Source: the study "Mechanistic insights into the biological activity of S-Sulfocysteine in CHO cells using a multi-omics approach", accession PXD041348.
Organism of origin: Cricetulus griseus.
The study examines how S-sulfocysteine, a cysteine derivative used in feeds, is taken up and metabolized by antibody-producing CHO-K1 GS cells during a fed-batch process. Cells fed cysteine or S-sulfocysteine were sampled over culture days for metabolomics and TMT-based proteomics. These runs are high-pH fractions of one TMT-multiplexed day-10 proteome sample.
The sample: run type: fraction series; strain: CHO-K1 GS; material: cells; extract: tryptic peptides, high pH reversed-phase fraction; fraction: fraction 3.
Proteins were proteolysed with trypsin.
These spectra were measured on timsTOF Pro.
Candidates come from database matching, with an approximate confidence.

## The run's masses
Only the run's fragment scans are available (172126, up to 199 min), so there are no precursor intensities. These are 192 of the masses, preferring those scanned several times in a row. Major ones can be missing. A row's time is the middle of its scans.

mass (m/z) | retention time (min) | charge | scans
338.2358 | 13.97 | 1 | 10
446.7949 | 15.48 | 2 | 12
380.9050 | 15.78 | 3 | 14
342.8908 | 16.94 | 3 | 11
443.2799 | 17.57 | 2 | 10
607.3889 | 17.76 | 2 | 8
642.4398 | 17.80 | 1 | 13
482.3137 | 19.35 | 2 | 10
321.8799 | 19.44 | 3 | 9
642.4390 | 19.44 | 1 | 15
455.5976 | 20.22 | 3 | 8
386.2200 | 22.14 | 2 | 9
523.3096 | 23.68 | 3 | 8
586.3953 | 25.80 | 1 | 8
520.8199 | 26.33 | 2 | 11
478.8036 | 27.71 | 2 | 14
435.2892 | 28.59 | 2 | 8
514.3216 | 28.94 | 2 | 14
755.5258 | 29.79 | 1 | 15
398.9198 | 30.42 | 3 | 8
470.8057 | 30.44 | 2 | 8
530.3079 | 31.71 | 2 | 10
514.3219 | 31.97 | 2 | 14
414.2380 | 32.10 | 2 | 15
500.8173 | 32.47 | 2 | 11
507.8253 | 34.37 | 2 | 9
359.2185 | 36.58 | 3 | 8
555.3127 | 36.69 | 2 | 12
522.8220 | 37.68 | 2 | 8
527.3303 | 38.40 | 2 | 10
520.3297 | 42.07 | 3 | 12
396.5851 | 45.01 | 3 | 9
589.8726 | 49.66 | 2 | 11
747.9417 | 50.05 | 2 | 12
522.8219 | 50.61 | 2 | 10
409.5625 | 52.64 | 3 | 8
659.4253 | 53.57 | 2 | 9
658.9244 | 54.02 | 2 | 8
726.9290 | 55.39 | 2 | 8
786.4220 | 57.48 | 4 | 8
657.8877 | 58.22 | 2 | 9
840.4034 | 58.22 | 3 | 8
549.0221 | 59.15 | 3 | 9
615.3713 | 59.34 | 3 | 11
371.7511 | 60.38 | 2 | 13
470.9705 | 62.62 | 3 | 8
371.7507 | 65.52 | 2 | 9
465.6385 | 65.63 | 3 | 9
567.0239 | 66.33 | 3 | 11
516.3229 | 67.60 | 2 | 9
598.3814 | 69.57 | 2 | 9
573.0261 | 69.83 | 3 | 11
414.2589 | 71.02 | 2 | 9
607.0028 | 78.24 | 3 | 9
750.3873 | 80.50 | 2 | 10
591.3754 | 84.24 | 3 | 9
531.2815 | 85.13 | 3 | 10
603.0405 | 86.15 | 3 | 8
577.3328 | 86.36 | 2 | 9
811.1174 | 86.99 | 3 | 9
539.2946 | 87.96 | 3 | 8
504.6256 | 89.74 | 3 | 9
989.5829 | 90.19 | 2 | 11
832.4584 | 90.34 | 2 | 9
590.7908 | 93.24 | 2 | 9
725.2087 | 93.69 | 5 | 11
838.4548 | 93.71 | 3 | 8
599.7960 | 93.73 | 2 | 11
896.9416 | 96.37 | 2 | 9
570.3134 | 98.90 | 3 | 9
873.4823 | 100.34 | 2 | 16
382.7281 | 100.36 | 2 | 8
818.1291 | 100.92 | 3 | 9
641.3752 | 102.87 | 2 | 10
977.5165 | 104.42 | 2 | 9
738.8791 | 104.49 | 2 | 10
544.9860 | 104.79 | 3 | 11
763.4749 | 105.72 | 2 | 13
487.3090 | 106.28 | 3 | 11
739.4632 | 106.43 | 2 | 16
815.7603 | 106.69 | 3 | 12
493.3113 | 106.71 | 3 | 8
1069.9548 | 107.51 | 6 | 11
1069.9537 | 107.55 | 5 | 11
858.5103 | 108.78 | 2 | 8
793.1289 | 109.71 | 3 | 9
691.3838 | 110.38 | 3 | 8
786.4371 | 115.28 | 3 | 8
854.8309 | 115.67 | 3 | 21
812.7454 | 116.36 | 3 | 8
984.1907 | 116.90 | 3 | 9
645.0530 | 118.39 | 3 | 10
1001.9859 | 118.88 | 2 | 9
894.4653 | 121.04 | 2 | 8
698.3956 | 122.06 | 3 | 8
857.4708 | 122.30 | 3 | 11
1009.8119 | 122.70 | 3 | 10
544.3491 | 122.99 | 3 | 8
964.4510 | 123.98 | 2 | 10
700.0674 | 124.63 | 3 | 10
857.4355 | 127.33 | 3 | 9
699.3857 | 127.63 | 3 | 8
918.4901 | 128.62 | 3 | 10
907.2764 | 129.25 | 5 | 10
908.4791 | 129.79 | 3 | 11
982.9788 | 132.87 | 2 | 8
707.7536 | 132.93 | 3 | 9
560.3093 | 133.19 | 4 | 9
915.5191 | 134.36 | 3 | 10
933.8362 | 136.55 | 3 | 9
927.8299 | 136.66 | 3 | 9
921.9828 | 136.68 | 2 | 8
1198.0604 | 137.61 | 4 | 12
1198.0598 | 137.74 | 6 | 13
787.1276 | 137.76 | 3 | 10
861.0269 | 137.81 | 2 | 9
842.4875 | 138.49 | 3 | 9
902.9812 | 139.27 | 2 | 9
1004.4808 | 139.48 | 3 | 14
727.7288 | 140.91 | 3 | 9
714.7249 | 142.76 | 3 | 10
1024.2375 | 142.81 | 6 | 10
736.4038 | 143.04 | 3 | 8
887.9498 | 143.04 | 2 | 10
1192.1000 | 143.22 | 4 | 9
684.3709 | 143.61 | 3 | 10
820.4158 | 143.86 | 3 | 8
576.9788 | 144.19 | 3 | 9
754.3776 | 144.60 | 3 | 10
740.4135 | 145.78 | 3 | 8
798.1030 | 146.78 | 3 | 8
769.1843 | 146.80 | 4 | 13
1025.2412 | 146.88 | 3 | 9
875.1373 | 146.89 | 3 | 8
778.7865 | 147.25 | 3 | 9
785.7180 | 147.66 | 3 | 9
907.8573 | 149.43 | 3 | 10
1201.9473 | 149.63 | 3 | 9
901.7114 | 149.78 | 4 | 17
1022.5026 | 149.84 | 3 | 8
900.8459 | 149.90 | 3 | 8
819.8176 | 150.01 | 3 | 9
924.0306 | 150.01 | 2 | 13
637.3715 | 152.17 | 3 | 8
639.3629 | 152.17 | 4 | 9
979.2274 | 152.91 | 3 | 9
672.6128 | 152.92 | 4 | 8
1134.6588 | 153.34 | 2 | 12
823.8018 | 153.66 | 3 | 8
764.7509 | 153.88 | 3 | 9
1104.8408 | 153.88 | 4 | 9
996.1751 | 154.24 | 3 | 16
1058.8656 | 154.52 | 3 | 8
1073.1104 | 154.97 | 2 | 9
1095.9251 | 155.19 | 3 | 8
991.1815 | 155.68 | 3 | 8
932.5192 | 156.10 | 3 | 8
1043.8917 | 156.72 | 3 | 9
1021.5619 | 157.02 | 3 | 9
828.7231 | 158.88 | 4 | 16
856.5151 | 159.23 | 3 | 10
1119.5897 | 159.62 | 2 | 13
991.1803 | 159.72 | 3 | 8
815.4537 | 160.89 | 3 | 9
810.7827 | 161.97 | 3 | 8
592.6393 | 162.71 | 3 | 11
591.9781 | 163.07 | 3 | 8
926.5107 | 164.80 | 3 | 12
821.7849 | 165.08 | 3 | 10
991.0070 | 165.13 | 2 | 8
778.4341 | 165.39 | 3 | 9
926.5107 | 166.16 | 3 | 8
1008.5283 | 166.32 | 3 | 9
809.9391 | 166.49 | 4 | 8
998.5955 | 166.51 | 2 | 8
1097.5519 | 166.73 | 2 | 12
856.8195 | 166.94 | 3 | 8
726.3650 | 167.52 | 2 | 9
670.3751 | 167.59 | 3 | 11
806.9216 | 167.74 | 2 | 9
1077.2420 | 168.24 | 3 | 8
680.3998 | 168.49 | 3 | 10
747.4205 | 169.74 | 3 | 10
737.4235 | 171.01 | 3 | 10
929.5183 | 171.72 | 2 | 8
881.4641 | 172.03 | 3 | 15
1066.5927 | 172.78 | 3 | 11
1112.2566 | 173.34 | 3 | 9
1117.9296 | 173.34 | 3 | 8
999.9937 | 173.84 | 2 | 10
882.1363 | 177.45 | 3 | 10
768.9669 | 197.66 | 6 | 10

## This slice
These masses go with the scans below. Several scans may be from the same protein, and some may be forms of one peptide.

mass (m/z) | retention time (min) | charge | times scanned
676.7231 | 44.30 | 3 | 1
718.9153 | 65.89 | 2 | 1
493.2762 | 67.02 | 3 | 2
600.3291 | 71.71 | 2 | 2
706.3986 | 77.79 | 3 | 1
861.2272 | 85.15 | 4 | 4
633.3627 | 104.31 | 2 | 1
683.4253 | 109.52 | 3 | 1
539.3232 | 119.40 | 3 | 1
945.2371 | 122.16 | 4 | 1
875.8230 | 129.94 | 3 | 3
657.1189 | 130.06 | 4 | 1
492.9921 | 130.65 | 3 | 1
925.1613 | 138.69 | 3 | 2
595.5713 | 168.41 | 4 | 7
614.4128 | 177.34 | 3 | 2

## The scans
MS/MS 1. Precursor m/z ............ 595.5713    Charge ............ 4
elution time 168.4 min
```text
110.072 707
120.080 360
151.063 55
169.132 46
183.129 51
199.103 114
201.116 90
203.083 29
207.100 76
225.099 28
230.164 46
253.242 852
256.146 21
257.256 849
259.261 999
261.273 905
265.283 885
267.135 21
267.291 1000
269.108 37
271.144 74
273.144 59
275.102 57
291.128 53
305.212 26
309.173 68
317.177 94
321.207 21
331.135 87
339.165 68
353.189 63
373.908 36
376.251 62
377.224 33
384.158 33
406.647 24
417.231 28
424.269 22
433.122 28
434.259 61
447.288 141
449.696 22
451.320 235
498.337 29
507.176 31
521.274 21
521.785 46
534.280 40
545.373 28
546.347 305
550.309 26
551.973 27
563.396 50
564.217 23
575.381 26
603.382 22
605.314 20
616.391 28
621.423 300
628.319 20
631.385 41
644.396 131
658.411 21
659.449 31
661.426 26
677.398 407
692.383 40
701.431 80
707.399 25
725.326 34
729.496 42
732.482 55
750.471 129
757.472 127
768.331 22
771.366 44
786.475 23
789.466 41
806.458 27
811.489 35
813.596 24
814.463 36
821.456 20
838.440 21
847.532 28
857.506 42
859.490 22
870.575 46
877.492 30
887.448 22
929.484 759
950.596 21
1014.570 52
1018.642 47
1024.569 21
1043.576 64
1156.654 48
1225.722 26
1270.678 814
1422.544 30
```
Explained peaks:
  451.320 y1 +K[+304.2071]
  621.423 y3 +GI
  750.471 y4 +E
  847.532 y5 +P
  424.269 y5 2+
  376.251 b1 +[+304.2071]-A
  447.288 b2 +A
  546.347 b3 +V
  677.398 b4 +M
  814.463 b5 +H
  929.484 b6 +D
  521.785 b7 2+ +I
  1270.678 b9 +LD
  1024.569 b7-H2O
  110.072 H immonium
  305.212 cleaved tag
Peptide matches:
1. [+304.2071]-AAVMHDILDMMPEGIK[+304.2071] | firm
From: Pre-mRNA-processing-splicing factor 8 (Prpf8, A0A9J7GDA7)

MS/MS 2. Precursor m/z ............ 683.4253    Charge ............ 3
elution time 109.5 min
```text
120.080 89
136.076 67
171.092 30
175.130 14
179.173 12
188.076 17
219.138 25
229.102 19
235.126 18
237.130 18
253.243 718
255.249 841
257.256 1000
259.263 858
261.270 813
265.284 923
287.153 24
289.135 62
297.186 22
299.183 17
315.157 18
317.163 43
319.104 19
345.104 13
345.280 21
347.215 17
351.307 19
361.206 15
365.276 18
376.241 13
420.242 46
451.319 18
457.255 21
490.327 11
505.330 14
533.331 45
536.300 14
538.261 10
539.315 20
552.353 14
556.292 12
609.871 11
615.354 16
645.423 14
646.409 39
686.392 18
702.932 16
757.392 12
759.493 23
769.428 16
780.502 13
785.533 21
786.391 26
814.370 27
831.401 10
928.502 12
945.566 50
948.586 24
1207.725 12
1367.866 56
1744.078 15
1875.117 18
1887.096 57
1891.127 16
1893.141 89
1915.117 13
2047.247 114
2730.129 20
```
Explained peaks:
  451.319 y1 +K[+304.2071]
  552.353 y4 2+ +YGK[+304.2071]
  609.871 y5 2+ +D
  420.242 b1 +[+304.2071]-D
  533.331 b2 +L
  646.409 b3 +I
  759.493 b4 +L
  945.566 b6 +AD
  505.330 a2
  136.076 Y immonium
Peptide matches:
1. [+304.2071]-DLILADYGK[+304.2071]K[+304.2071] | good
From: Pre-mRNA-processing-splicing factor 8 (Prpf8, A0A9J7GDA7)

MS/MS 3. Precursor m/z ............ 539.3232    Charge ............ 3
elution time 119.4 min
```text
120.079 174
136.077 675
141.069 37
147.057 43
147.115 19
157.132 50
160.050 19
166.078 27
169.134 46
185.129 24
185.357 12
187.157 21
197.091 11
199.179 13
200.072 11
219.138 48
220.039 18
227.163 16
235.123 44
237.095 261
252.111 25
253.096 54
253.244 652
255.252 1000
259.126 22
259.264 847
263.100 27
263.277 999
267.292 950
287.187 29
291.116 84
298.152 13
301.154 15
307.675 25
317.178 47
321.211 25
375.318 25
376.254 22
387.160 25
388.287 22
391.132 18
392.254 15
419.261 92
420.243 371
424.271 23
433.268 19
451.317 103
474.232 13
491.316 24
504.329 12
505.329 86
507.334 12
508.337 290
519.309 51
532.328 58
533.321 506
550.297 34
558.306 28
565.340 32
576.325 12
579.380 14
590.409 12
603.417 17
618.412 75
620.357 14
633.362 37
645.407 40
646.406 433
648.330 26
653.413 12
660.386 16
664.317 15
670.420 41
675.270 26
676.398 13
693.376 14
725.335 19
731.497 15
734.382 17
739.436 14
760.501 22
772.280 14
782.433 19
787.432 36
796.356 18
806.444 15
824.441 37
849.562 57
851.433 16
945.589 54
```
Explained peaks:
  451.317 y1 +K[+304.2071]
  508.337 y2 +G
  420.243 b1 +[+304.2071]-D
  533.321 b2 +L
  646.406 b3 +I
  491.316 y2-NH3
  505.329 a2
  618.412 a3
  136.077 Y immonium
Peptide matches:
1. [+304.2071]-DLILADYGK[+304.2071] | speculative
From: Pre-mRNA-processing-splicing factor 8 (Prpf8, A0A9J7GDA7), if the peptide is right

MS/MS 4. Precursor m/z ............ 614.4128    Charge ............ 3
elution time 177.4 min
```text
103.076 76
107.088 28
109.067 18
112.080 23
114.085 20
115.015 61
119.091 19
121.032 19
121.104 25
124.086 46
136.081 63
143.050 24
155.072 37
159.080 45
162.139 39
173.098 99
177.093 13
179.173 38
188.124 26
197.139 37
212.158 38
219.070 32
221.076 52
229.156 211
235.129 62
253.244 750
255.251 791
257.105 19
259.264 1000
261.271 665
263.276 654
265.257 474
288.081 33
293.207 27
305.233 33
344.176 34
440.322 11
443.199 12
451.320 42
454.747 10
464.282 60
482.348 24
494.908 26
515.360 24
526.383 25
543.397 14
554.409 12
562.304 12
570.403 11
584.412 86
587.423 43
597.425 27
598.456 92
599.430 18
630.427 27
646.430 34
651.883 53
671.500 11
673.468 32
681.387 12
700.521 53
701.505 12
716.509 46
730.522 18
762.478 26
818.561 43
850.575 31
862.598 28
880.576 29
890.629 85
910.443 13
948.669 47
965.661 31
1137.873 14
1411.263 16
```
Explained peaks: -
Peptide matches: no peptide assigned

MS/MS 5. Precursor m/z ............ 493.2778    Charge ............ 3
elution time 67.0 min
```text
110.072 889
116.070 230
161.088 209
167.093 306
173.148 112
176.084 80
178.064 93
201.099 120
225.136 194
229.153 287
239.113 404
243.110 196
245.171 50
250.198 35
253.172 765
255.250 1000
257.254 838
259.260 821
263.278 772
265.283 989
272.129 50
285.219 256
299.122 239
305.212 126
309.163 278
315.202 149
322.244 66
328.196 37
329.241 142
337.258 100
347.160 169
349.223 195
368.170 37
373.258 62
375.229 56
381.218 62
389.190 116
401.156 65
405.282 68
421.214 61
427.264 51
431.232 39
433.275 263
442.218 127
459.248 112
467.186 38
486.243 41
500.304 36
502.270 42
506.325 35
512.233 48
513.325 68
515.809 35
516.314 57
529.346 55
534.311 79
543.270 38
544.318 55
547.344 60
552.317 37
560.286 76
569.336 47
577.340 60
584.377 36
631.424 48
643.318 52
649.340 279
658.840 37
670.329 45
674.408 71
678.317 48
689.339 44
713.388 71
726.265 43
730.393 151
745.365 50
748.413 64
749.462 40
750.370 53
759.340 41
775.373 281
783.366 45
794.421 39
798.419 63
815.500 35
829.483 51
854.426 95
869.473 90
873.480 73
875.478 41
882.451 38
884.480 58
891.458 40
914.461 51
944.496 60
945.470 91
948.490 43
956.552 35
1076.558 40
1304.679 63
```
Explained peaks:
  459.248 y3 +HFR
  560.286 y4 +T
  730.393 y6 +GI
  829.483 y7 +V
  944.496 y8 +D
  433.275 b1 +[+304.2071]-Q
  534.311 b2 +T
  649.340 b3 +D
  748.413 b4 +V
  442.218 y3-NH3
  543.270 y4-NH3
  516.314 b2-H2O
  405.282 a1
  506.325 a2
  110.072 H immonium
  305.212 cleaved tag
Peptide matches:
1. [+304.2071]-QTDVGITHFR | good
From: Pre-mRNA-processing-splicing factor 8 (Prpf8, A0A9J7GDA7)

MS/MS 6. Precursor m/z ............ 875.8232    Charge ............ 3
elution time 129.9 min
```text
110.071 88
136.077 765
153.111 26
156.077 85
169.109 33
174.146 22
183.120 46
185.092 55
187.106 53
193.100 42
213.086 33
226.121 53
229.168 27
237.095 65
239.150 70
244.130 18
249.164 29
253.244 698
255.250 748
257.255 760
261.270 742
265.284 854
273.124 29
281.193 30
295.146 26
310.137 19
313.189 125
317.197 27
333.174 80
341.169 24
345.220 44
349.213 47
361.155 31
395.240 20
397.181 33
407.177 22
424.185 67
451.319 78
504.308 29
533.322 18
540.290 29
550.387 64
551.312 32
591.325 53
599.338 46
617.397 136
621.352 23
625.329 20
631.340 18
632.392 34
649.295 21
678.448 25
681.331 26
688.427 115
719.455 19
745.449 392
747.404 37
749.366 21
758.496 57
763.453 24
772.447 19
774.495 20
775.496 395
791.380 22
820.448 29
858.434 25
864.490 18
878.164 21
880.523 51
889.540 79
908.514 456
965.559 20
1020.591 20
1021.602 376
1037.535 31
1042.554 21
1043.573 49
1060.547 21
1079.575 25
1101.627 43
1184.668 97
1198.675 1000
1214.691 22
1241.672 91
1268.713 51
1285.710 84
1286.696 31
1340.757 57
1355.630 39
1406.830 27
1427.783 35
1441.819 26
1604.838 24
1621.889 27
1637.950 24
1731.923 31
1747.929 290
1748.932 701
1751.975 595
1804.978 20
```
Explained peaks:
  451.319 y1 +K[+304.2071]
  550.387 y2 +V
  678.448 y3 +Q
  775.496 y4 +P
  889.540 y5 +N
  1101.627 y7 +PD
  551.312 y7 2+
  1198.675 y8 +P
  1285.710 y9 +S
  1441.819 y11 +GV
  1604.838 y12 +Y
  504.308 b2 +[+304.2071]-AQ
  617.397 b3 +I
  688.427 b4 +A
  745.449 b5 +G
  908.514 b6 +Y
  1021.602 b7 +L
  1184.668 b8 +Y
  1241.672 b9 +G
  1340.757 b10 +V
  1427.783 b11 +S
  1621.889 b13 +PP
  591.325 y8-NH3 2+
  880.523 a6
  244.130 internal-GVS
  310.137 internal-PPD
  313.189 internal-QIA
  424.185 internal-PPDN
  649.295 internal-PPDNPQ
  136.077 Y immonium
Peptide matches:
1. [+304.2071]-AQIAGYLYGVSPPDNPQVK[+304.2071] | firm
From: Pre-mRNA-processing-splicing factor 8 (Prpf8, A0A9J7GDA7)

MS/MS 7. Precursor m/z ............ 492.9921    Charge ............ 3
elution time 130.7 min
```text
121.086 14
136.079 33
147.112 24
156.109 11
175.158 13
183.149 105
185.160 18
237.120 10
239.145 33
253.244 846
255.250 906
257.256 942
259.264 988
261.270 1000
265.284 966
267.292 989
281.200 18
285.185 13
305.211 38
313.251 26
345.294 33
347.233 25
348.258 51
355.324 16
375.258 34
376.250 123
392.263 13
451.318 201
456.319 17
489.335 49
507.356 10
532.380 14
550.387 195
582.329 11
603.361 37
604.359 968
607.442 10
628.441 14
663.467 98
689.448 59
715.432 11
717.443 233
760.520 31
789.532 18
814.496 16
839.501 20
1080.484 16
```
Explained peaks:
  451.318 y1 +K[+304.2071]
  550.387 y2 +V
  663.467 y3 +L
  760.520 y4 +P
  376.250 b1 +[+304.2071]-A
  489.335 b2 +L
  604.359 b3 +D
  717.443 b4 +I
  814.496 b5 +P
  348.258 a1
  689.448 a4
  305.211 cleaved tag
Peptide matches:
1. [+304.2071]-ALDIPLVK[+304.2071] | firm
From: Pre-mRNA-processing-splicing factor 8 (Prpf8, A0A9J7GDA7)

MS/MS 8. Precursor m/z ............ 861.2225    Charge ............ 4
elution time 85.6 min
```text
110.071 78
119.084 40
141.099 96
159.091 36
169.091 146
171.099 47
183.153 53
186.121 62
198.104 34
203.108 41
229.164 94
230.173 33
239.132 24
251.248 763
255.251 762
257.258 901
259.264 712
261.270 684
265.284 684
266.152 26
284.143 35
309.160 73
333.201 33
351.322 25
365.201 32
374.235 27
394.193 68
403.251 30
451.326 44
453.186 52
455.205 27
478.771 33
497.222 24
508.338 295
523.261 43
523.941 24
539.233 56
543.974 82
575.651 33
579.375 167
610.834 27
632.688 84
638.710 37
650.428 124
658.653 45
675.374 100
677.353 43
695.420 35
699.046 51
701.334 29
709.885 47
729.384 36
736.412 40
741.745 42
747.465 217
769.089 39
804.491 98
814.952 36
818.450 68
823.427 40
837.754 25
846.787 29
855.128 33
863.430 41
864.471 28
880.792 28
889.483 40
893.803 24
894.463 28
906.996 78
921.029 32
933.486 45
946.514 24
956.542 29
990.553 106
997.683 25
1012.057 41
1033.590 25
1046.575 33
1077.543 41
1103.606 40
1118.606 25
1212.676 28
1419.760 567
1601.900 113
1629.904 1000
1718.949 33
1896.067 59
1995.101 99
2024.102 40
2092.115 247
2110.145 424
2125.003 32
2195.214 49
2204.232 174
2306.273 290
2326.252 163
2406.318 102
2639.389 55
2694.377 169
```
Explained peaks:
  451.326 y1 +K[+304.2071]
  508.338 y2 +G
  579.375 y3 +A
  650.428 y4 +A
  747.465 y5 +P
  374.235 y5 2+
  804.491 y6 +G
  990.553 y8 +EG
  1118.606 y9 +Q
  906.996 y16 2+
  729.384 b4
  365.201 b4 2+
  1419.760 b7 +EEK[+304.2071]
  1629.904 b9 +PL
  543.974 b9 3+
  1012.057 b13 2+
  2110.145 b14 +S
  741.745 b15 3+ +L
  2092.115 b14-H2O
  1046.575 b14-H2O 2+
  1103.606 b15-NH3 2+
  2306.273 b16-H2O
  266.152 internal-PPA
  110.071 H immonium
Peptide matches:
1. [+304.2071]-TEGHEEK[+304.2071]PLPPAQSLTQEGGPAAGK[+304.2071] | firm
From: Microtubule-associated protein 6 isoform X3 (Map6, A0A9J7FQ74)

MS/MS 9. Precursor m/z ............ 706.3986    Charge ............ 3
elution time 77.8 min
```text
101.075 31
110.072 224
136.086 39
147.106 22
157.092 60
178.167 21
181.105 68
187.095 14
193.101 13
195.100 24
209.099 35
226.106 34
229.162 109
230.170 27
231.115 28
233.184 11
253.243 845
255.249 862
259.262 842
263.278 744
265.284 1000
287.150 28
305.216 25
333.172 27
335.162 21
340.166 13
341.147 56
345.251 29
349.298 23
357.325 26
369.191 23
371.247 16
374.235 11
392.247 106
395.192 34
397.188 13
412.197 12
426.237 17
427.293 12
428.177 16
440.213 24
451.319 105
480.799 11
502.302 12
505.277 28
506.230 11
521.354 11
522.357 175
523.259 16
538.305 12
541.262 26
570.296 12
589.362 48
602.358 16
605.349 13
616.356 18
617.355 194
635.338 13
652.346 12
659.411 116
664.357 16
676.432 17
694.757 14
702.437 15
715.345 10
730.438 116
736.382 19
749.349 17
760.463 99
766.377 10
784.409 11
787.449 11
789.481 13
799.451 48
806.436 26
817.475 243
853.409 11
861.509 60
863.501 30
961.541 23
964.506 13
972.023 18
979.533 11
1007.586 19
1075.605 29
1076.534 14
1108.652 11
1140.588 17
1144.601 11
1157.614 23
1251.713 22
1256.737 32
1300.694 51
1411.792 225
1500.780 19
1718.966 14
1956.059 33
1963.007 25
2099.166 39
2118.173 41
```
Explained peaks:
  451.319 y1 +K[+304.2071]
  522.357 y2 +A
  659.411 y3 +H
  760.463 y4 +T
  861.509 y5 +T
  480.799 y6 2+ +V
  1075.605 y7 +D
  538.305 y7 2+
  1300.694 y9 +PQ
  392.247 b1 +[+304.2071]-S
  617.355 b3 +PQ
  730.438 b4 +L
  817.475 b5 +S
  1157.614 b8 +PQD
  806.436 y12-NH3 2+
  799.451 b5-H2O
  1140.588 b8-NH3
  589.362 a3
  789.481 a5
  341.147 internal-PQD
  426.237 internal-PQLS
  428.177 internal-SPQD
  440.213 internal-PQDV
  541.262 internal-PQDVT
  110.072 H immonium
  305.216 cleaved tag
Peptide matches:
1. [+304.2071]-SPQLSPQDVTTHAK[+304.2071] | firm
From: Pre-mRNA-processing-splicing factor 8 (Prpf8, A0A9J7GDA7)

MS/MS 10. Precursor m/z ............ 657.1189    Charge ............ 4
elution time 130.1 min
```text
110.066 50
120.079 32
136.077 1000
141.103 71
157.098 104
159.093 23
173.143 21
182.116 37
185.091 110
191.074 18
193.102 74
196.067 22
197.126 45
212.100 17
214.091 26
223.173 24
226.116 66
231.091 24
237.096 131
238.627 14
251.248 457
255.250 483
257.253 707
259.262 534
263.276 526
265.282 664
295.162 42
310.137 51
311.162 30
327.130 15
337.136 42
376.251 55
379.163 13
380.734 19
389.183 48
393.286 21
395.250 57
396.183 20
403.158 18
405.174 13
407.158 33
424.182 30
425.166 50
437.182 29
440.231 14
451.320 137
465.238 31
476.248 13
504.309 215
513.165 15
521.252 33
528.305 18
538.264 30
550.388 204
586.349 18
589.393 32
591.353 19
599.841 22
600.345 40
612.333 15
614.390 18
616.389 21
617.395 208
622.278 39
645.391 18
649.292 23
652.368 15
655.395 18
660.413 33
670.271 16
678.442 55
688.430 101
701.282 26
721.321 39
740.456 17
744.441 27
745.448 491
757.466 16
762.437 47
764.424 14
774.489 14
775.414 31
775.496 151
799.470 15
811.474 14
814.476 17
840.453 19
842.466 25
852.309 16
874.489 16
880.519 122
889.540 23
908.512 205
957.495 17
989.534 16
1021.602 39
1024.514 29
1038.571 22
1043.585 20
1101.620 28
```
The same neutral mass as scan 6, at another charge and at about the same time. Recurring here: scan 6's b6, b7, y1, y2, y3, y4, y5 and y7.
Explained peaks:
  451.320 y1 +K[+304.2071]
  550.388 y2 +V
  678.442 y3 +Q
  775.496 y4 +P
  889.540 y5 +N
  1101.620 y7 +PD
  599.841 y8 2+ +P
  376.251 b1 +[+304.2071]-A
  504.309 b2 +Q
  617.395 b3 +I
  688.430 b4 +A
  745.448 b5 +G
  908.512 b6 +Y
  1021.602 b7 +L
  589.393 a3
  880.519 a6
  310.137 internal-PPD
  327.130 internal-PDN
  424.182 internal-PPDN
  649.292 internal-PPDNPQ
  136.077 Y immonium
Peptide matches:
1. [+304.2071]-AQIAGYLYGVSPPDNPQVK[+304.2071] | firm
From: Pre-mRNA-processing-splicing factor 8 (Prpf8, A0A9J7GDA7)

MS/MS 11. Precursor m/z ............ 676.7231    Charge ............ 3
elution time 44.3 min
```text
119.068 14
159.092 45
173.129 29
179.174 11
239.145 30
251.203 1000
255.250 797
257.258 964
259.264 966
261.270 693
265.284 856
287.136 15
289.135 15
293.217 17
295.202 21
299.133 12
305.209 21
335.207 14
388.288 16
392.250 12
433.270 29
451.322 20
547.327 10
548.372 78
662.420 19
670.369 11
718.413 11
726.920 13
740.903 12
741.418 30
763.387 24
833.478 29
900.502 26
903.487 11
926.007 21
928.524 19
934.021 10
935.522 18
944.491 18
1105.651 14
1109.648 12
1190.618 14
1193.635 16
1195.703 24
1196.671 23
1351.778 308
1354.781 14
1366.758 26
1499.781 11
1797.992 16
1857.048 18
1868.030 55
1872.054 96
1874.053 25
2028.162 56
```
Explained peaks:
  451.322 y1 +K[+304.2071]
  548.372 y2 +P
  662.420 y3 +N
  833.478 y5 +GN
  741.418 y8 2+ +TDK[+304.2071]
  433.270 b1 +[+304.2071]-Q
  763.387 b4 +NTD
  1195.703 b5 +K[+304.2071]
  1366.758 b7 +GN
  740.903 b8 2+ +N
  2028.162 parent
Peptide matches:
1. [+304.2071]-QNTDK[+304.2071]GNNPK[+304.2071] | good
From: Pre-mRNA-processing-splicing factor 8 (Prpf8, A0A9J7GDA7)

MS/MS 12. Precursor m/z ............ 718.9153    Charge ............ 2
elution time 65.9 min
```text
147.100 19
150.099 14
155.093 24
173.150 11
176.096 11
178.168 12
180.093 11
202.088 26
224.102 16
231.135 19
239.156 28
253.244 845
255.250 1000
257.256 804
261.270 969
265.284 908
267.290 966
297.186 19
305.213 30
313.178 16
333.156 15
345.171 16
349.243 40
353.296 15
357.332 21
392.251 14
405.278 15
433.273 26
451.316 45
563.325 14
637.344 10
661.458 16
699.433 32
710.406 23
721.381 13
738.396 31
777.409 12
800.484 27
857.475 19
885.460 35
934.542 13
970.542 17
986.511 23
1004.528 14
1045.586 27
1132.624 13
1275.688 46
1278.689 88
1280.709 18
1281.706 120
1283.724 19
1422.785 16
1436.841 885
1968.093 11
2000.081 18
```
Explained peaks:
  451.316 y1 +K[+304.2071]
  699.433 y3 +FT
  800.484 y4 +T
  1045.586 y7 +GST
  392.251 b1 +[+304.2071]-S
  637.344 b4 +GST
  738.396 b5 +T
  885.460 b6 +F
  986.511 b7 +T
  970.542 y6-H2O
  710.406 parent-NH3 2+
  305.213 cleaved tag
Peptide matches:
1. [+304.2071]-SGSTTFTK[+304.2071] | tentative
From: Pre-mRNA-processing-splicing factor 8 (Prpf8, A0A9J7GDA7), if the peptide is right

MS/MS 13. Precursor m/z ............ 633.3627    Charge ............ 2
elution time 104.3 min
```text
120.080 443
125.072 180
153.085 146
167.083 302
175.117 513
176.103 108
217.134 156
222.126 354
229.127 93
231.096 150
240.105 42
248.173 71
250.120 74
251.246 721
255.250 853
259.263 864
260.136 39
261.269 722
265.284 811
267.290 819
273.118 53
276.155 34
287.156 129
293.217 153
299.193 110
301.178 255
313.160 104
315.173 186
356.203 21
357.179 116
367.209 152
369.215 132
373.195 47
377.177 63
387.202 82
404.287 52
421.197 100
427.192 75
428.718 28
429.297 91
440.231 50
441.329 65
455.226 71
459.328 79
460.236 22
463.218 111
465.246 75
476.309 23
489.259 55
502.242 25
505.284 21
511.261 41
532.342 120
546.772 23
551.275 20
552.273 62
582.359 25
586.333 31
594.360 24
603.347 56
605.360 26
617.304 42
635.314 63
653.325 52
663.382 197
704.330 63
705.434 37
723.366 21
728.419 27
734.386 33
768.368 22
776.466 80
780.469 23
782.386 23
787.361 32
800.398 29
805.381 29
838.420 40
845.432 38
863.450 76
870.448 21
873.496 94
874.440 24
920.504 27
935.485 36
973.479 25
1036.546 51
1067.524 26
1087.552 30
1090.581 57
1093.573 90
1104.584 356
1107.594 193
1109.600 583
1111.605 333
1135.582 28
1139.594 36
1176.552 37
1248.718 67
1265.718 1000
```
Explained peaks:
  175.117 y1 +R
  377.177 y3 +SD
  603.347 y5 +LL
  734.386 y6 +M
  404.287 b1 +[+304.2071]-V
  532.342 b2 +Q
  663.382 b3 +M
  776.466 b4 +L
  273.118 y2-NH3
  1265.718 parent
Peptide matches:
1. [+304.2071]-VQMLLSDR | good
From: Pre-mRNA-processing-splicing factor 8 (Prpf8, A0A9J7GDA7)

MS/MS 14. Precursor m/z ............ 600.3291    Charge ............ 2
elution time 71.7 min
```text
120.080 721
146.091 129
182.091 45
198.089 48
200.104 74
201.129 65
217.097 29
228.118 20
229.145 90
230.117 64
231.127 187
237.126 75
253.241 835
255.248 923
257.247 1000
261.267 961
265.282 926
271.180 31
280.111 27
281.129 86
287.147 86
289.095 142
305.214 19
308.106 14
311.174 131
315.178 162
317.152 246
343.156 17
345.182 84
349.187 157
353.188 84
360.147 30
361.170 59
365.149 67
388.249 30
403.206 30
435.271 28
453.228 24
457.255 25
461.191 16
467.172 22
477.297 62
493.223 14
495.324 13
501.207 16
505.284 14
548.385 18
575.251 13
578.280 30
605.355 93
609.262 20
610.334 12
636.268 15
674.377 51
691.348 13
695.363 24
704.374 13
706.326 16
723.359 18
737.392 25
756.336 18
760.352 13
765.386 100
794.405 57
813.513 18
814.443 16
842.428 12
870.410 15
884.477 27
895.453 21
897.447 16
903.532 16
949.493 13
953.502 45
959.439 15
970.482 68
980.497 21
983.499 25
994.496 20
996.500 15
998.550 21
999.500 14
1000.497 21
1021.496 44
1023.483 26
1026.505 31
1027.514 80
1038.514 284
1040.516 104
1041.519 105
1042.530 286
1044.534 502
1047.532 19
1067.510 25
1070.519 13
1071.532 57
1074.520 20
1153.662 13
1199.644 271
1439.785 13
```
Explained peaks:
  435.271 y3 +FLR
  723.359 y5 +QC[+57.0215]
  794.405 y6 +A
  477.297 b2 +[+304.2071]-TA
  605.355 b3 +Q
  765.386 b4 +C[+57.0215]
  271.180 y2-NH3
  578.280 y4-NH3
  706.326 y5-NH3
  737.392 a4
  1199.644 parent
  120.080 F immonium
  305.214 cleaved tag
Peptide matches:
1. [+304.2071]-TAQC[+57.0215]FLR | good
From: Pre-mRNA-processing-splicing factor 8 (Prpf8, A0A9J7GDA7)

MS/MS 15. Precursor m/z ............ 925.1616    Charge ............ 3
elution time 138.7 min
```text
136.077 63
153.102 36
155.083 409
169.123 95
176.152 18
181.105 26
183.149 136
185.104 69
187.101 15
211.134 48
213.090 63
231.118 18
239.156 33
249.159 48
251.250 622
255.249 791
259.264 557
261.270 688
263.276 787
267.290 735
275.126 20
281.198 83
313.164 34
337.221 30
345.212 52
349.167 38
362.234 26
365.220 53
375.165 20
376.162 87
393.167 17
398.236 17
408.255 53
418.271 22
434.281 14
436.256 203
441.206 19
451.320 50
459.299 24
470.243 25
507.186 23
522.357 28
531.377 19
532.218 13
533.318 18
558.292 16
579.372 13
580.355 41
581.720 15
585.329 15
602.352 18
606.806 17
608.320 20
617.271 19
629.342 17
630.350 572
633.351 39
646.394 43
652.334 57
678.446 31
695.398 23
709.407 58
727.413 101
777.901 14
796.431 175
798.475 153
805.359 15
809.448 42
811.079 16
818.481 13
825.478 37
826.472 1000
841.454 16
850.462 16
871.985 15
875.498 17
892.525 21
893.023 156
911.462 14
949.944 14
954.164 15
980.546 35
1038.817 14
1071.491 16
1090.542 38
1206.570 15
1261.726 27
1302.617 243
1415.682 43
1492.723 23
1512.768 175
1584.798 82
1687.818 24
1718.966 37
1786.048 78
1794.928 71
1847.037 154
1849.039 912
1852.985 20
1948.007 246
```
Explained peaks:
  451.320 y1 +K[+304.2071]
  580.355 y2 +E
  709.407 y3 +E
  796.431 y4 +S
  1090.542 y6 +YM
  1302.617 y8 +PD
  1415.682 y9 +L
  1512.768 y10 +P
  1948.007 y15
  362.234 b1 +[+304.2071]-G
  630.350 b4 +PGN
  727.413 b5 +P
  826.472 b6 +V
  980.546 b8 +PG
  1261.726 b11 +PLA
  1847.037 b16
  809.448 b6-NH3
  798.475 a6
  365.220 internal-PGPL
  436.256 internal-PGPLA
  136.077 Y immonium
Peptide matches:
1. [+304.2071]-GPGNPVPGPLAPLPDYMSEEK[+304.2071] | firm
From: Pre-mRNA-processing-splicing factor 8 (Prpf8, A0A9J7GDA7)

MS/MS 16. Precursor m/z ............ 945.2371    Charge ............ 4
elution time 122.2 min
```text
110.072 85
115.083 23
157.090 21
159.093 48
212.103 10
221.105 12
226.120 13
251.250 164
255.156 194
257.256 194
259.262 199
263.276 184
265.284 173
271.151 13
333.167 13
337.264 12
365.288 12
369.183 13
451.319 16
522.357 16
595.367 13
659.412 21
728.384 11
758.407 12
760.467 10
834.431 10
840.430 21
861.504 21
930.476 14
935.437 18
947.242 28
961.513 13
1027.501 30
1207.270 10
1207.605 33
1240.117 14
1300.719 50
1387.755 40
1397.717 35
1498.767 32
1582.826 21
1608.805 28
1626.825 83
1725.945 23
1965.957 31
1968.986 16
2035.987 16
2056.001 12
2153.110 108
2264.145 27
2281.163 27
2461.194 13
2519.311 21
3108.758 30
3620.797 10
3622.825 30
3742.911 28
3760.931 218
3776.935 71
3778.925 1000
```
Explained peaks: -
Peptide matches: no confident match

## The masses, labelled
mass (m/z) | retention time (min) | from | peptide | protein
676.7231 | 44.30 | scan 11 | [+304.2071]-QNTDK[+304.2071]GNNPK[+304.2071] | Prpf8
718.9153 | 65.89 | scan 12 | [+304.2071]-SGSTTFTK[+304.2071] (uncertain) | Prpf8, if the peptide is right
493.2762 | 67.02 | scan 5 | [+304.2071]-QTDVGITHFR | Prpf8
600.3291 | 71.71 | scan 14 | [+304.2071]-TAQC[+57.0215]FLR | Prpf8
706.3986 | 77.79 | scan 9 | [+304.2071]-SPQLSPQDVTTHAK[+304.2071] | Prpf8
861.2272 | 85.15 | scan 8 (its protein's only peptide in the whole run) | [+304.2071]-TEGHEEK[+304.2071]PLPPAQSLTQEGGPAAGK[+304.2071] | Map6 (rests on one peptide)
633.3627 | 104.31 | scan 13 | [+304.2071]-VQMLLSDR | Prpf8
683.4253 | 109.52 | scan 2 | [+304.2071]-DLILADYGK[+304.2071]K[+304.2071] | Prpf8
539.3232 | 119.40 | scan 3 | [+304.2071]-DLILADYGK[+304.2071] (only a guess) | Prpf8, if the peptide is right
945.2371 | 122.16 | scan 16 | unknown | -
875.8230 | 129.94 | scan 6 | [+304.2071]-AQIAGYLYGVSPPDNPQVK[+304.2071] | Prpf8
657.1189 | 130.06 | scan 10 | [+304.2071]-AQIAGYLYGVSPPDNPQVK[+304.2071] | Prpf8
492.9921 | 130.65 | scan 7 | [+304.2071]-ALDIPLVK[+304.2071] | Prpf8
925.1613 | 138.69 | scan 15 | [+304.2071]-GPGNPVPGPLAPLPDYMSEEK[+304.2071] | Prpf8
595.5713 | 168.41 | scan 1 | [+304.2071]-AAVMHDILDMMPEGIK[+304.2071] | Prpf8
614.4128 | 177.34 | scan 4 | unknown | -

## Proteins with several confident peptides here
- Scans 1, 2, 5, 6, 7, 9, 10, 11, 13, 14 and 15: 10 peptides of Pre-mRNA-processing-splicing factor 8 (Prpf8, A0A9J7GDA7). These scans cover residues 9-29, 421-428, 687-702, 1225-1231, 1345-1354, 1985-1994, 2122-2140, 2185-2198, 2240-2249 and 2259-2266 of its 2335 residues. Scans 3 and 12 may belong here too.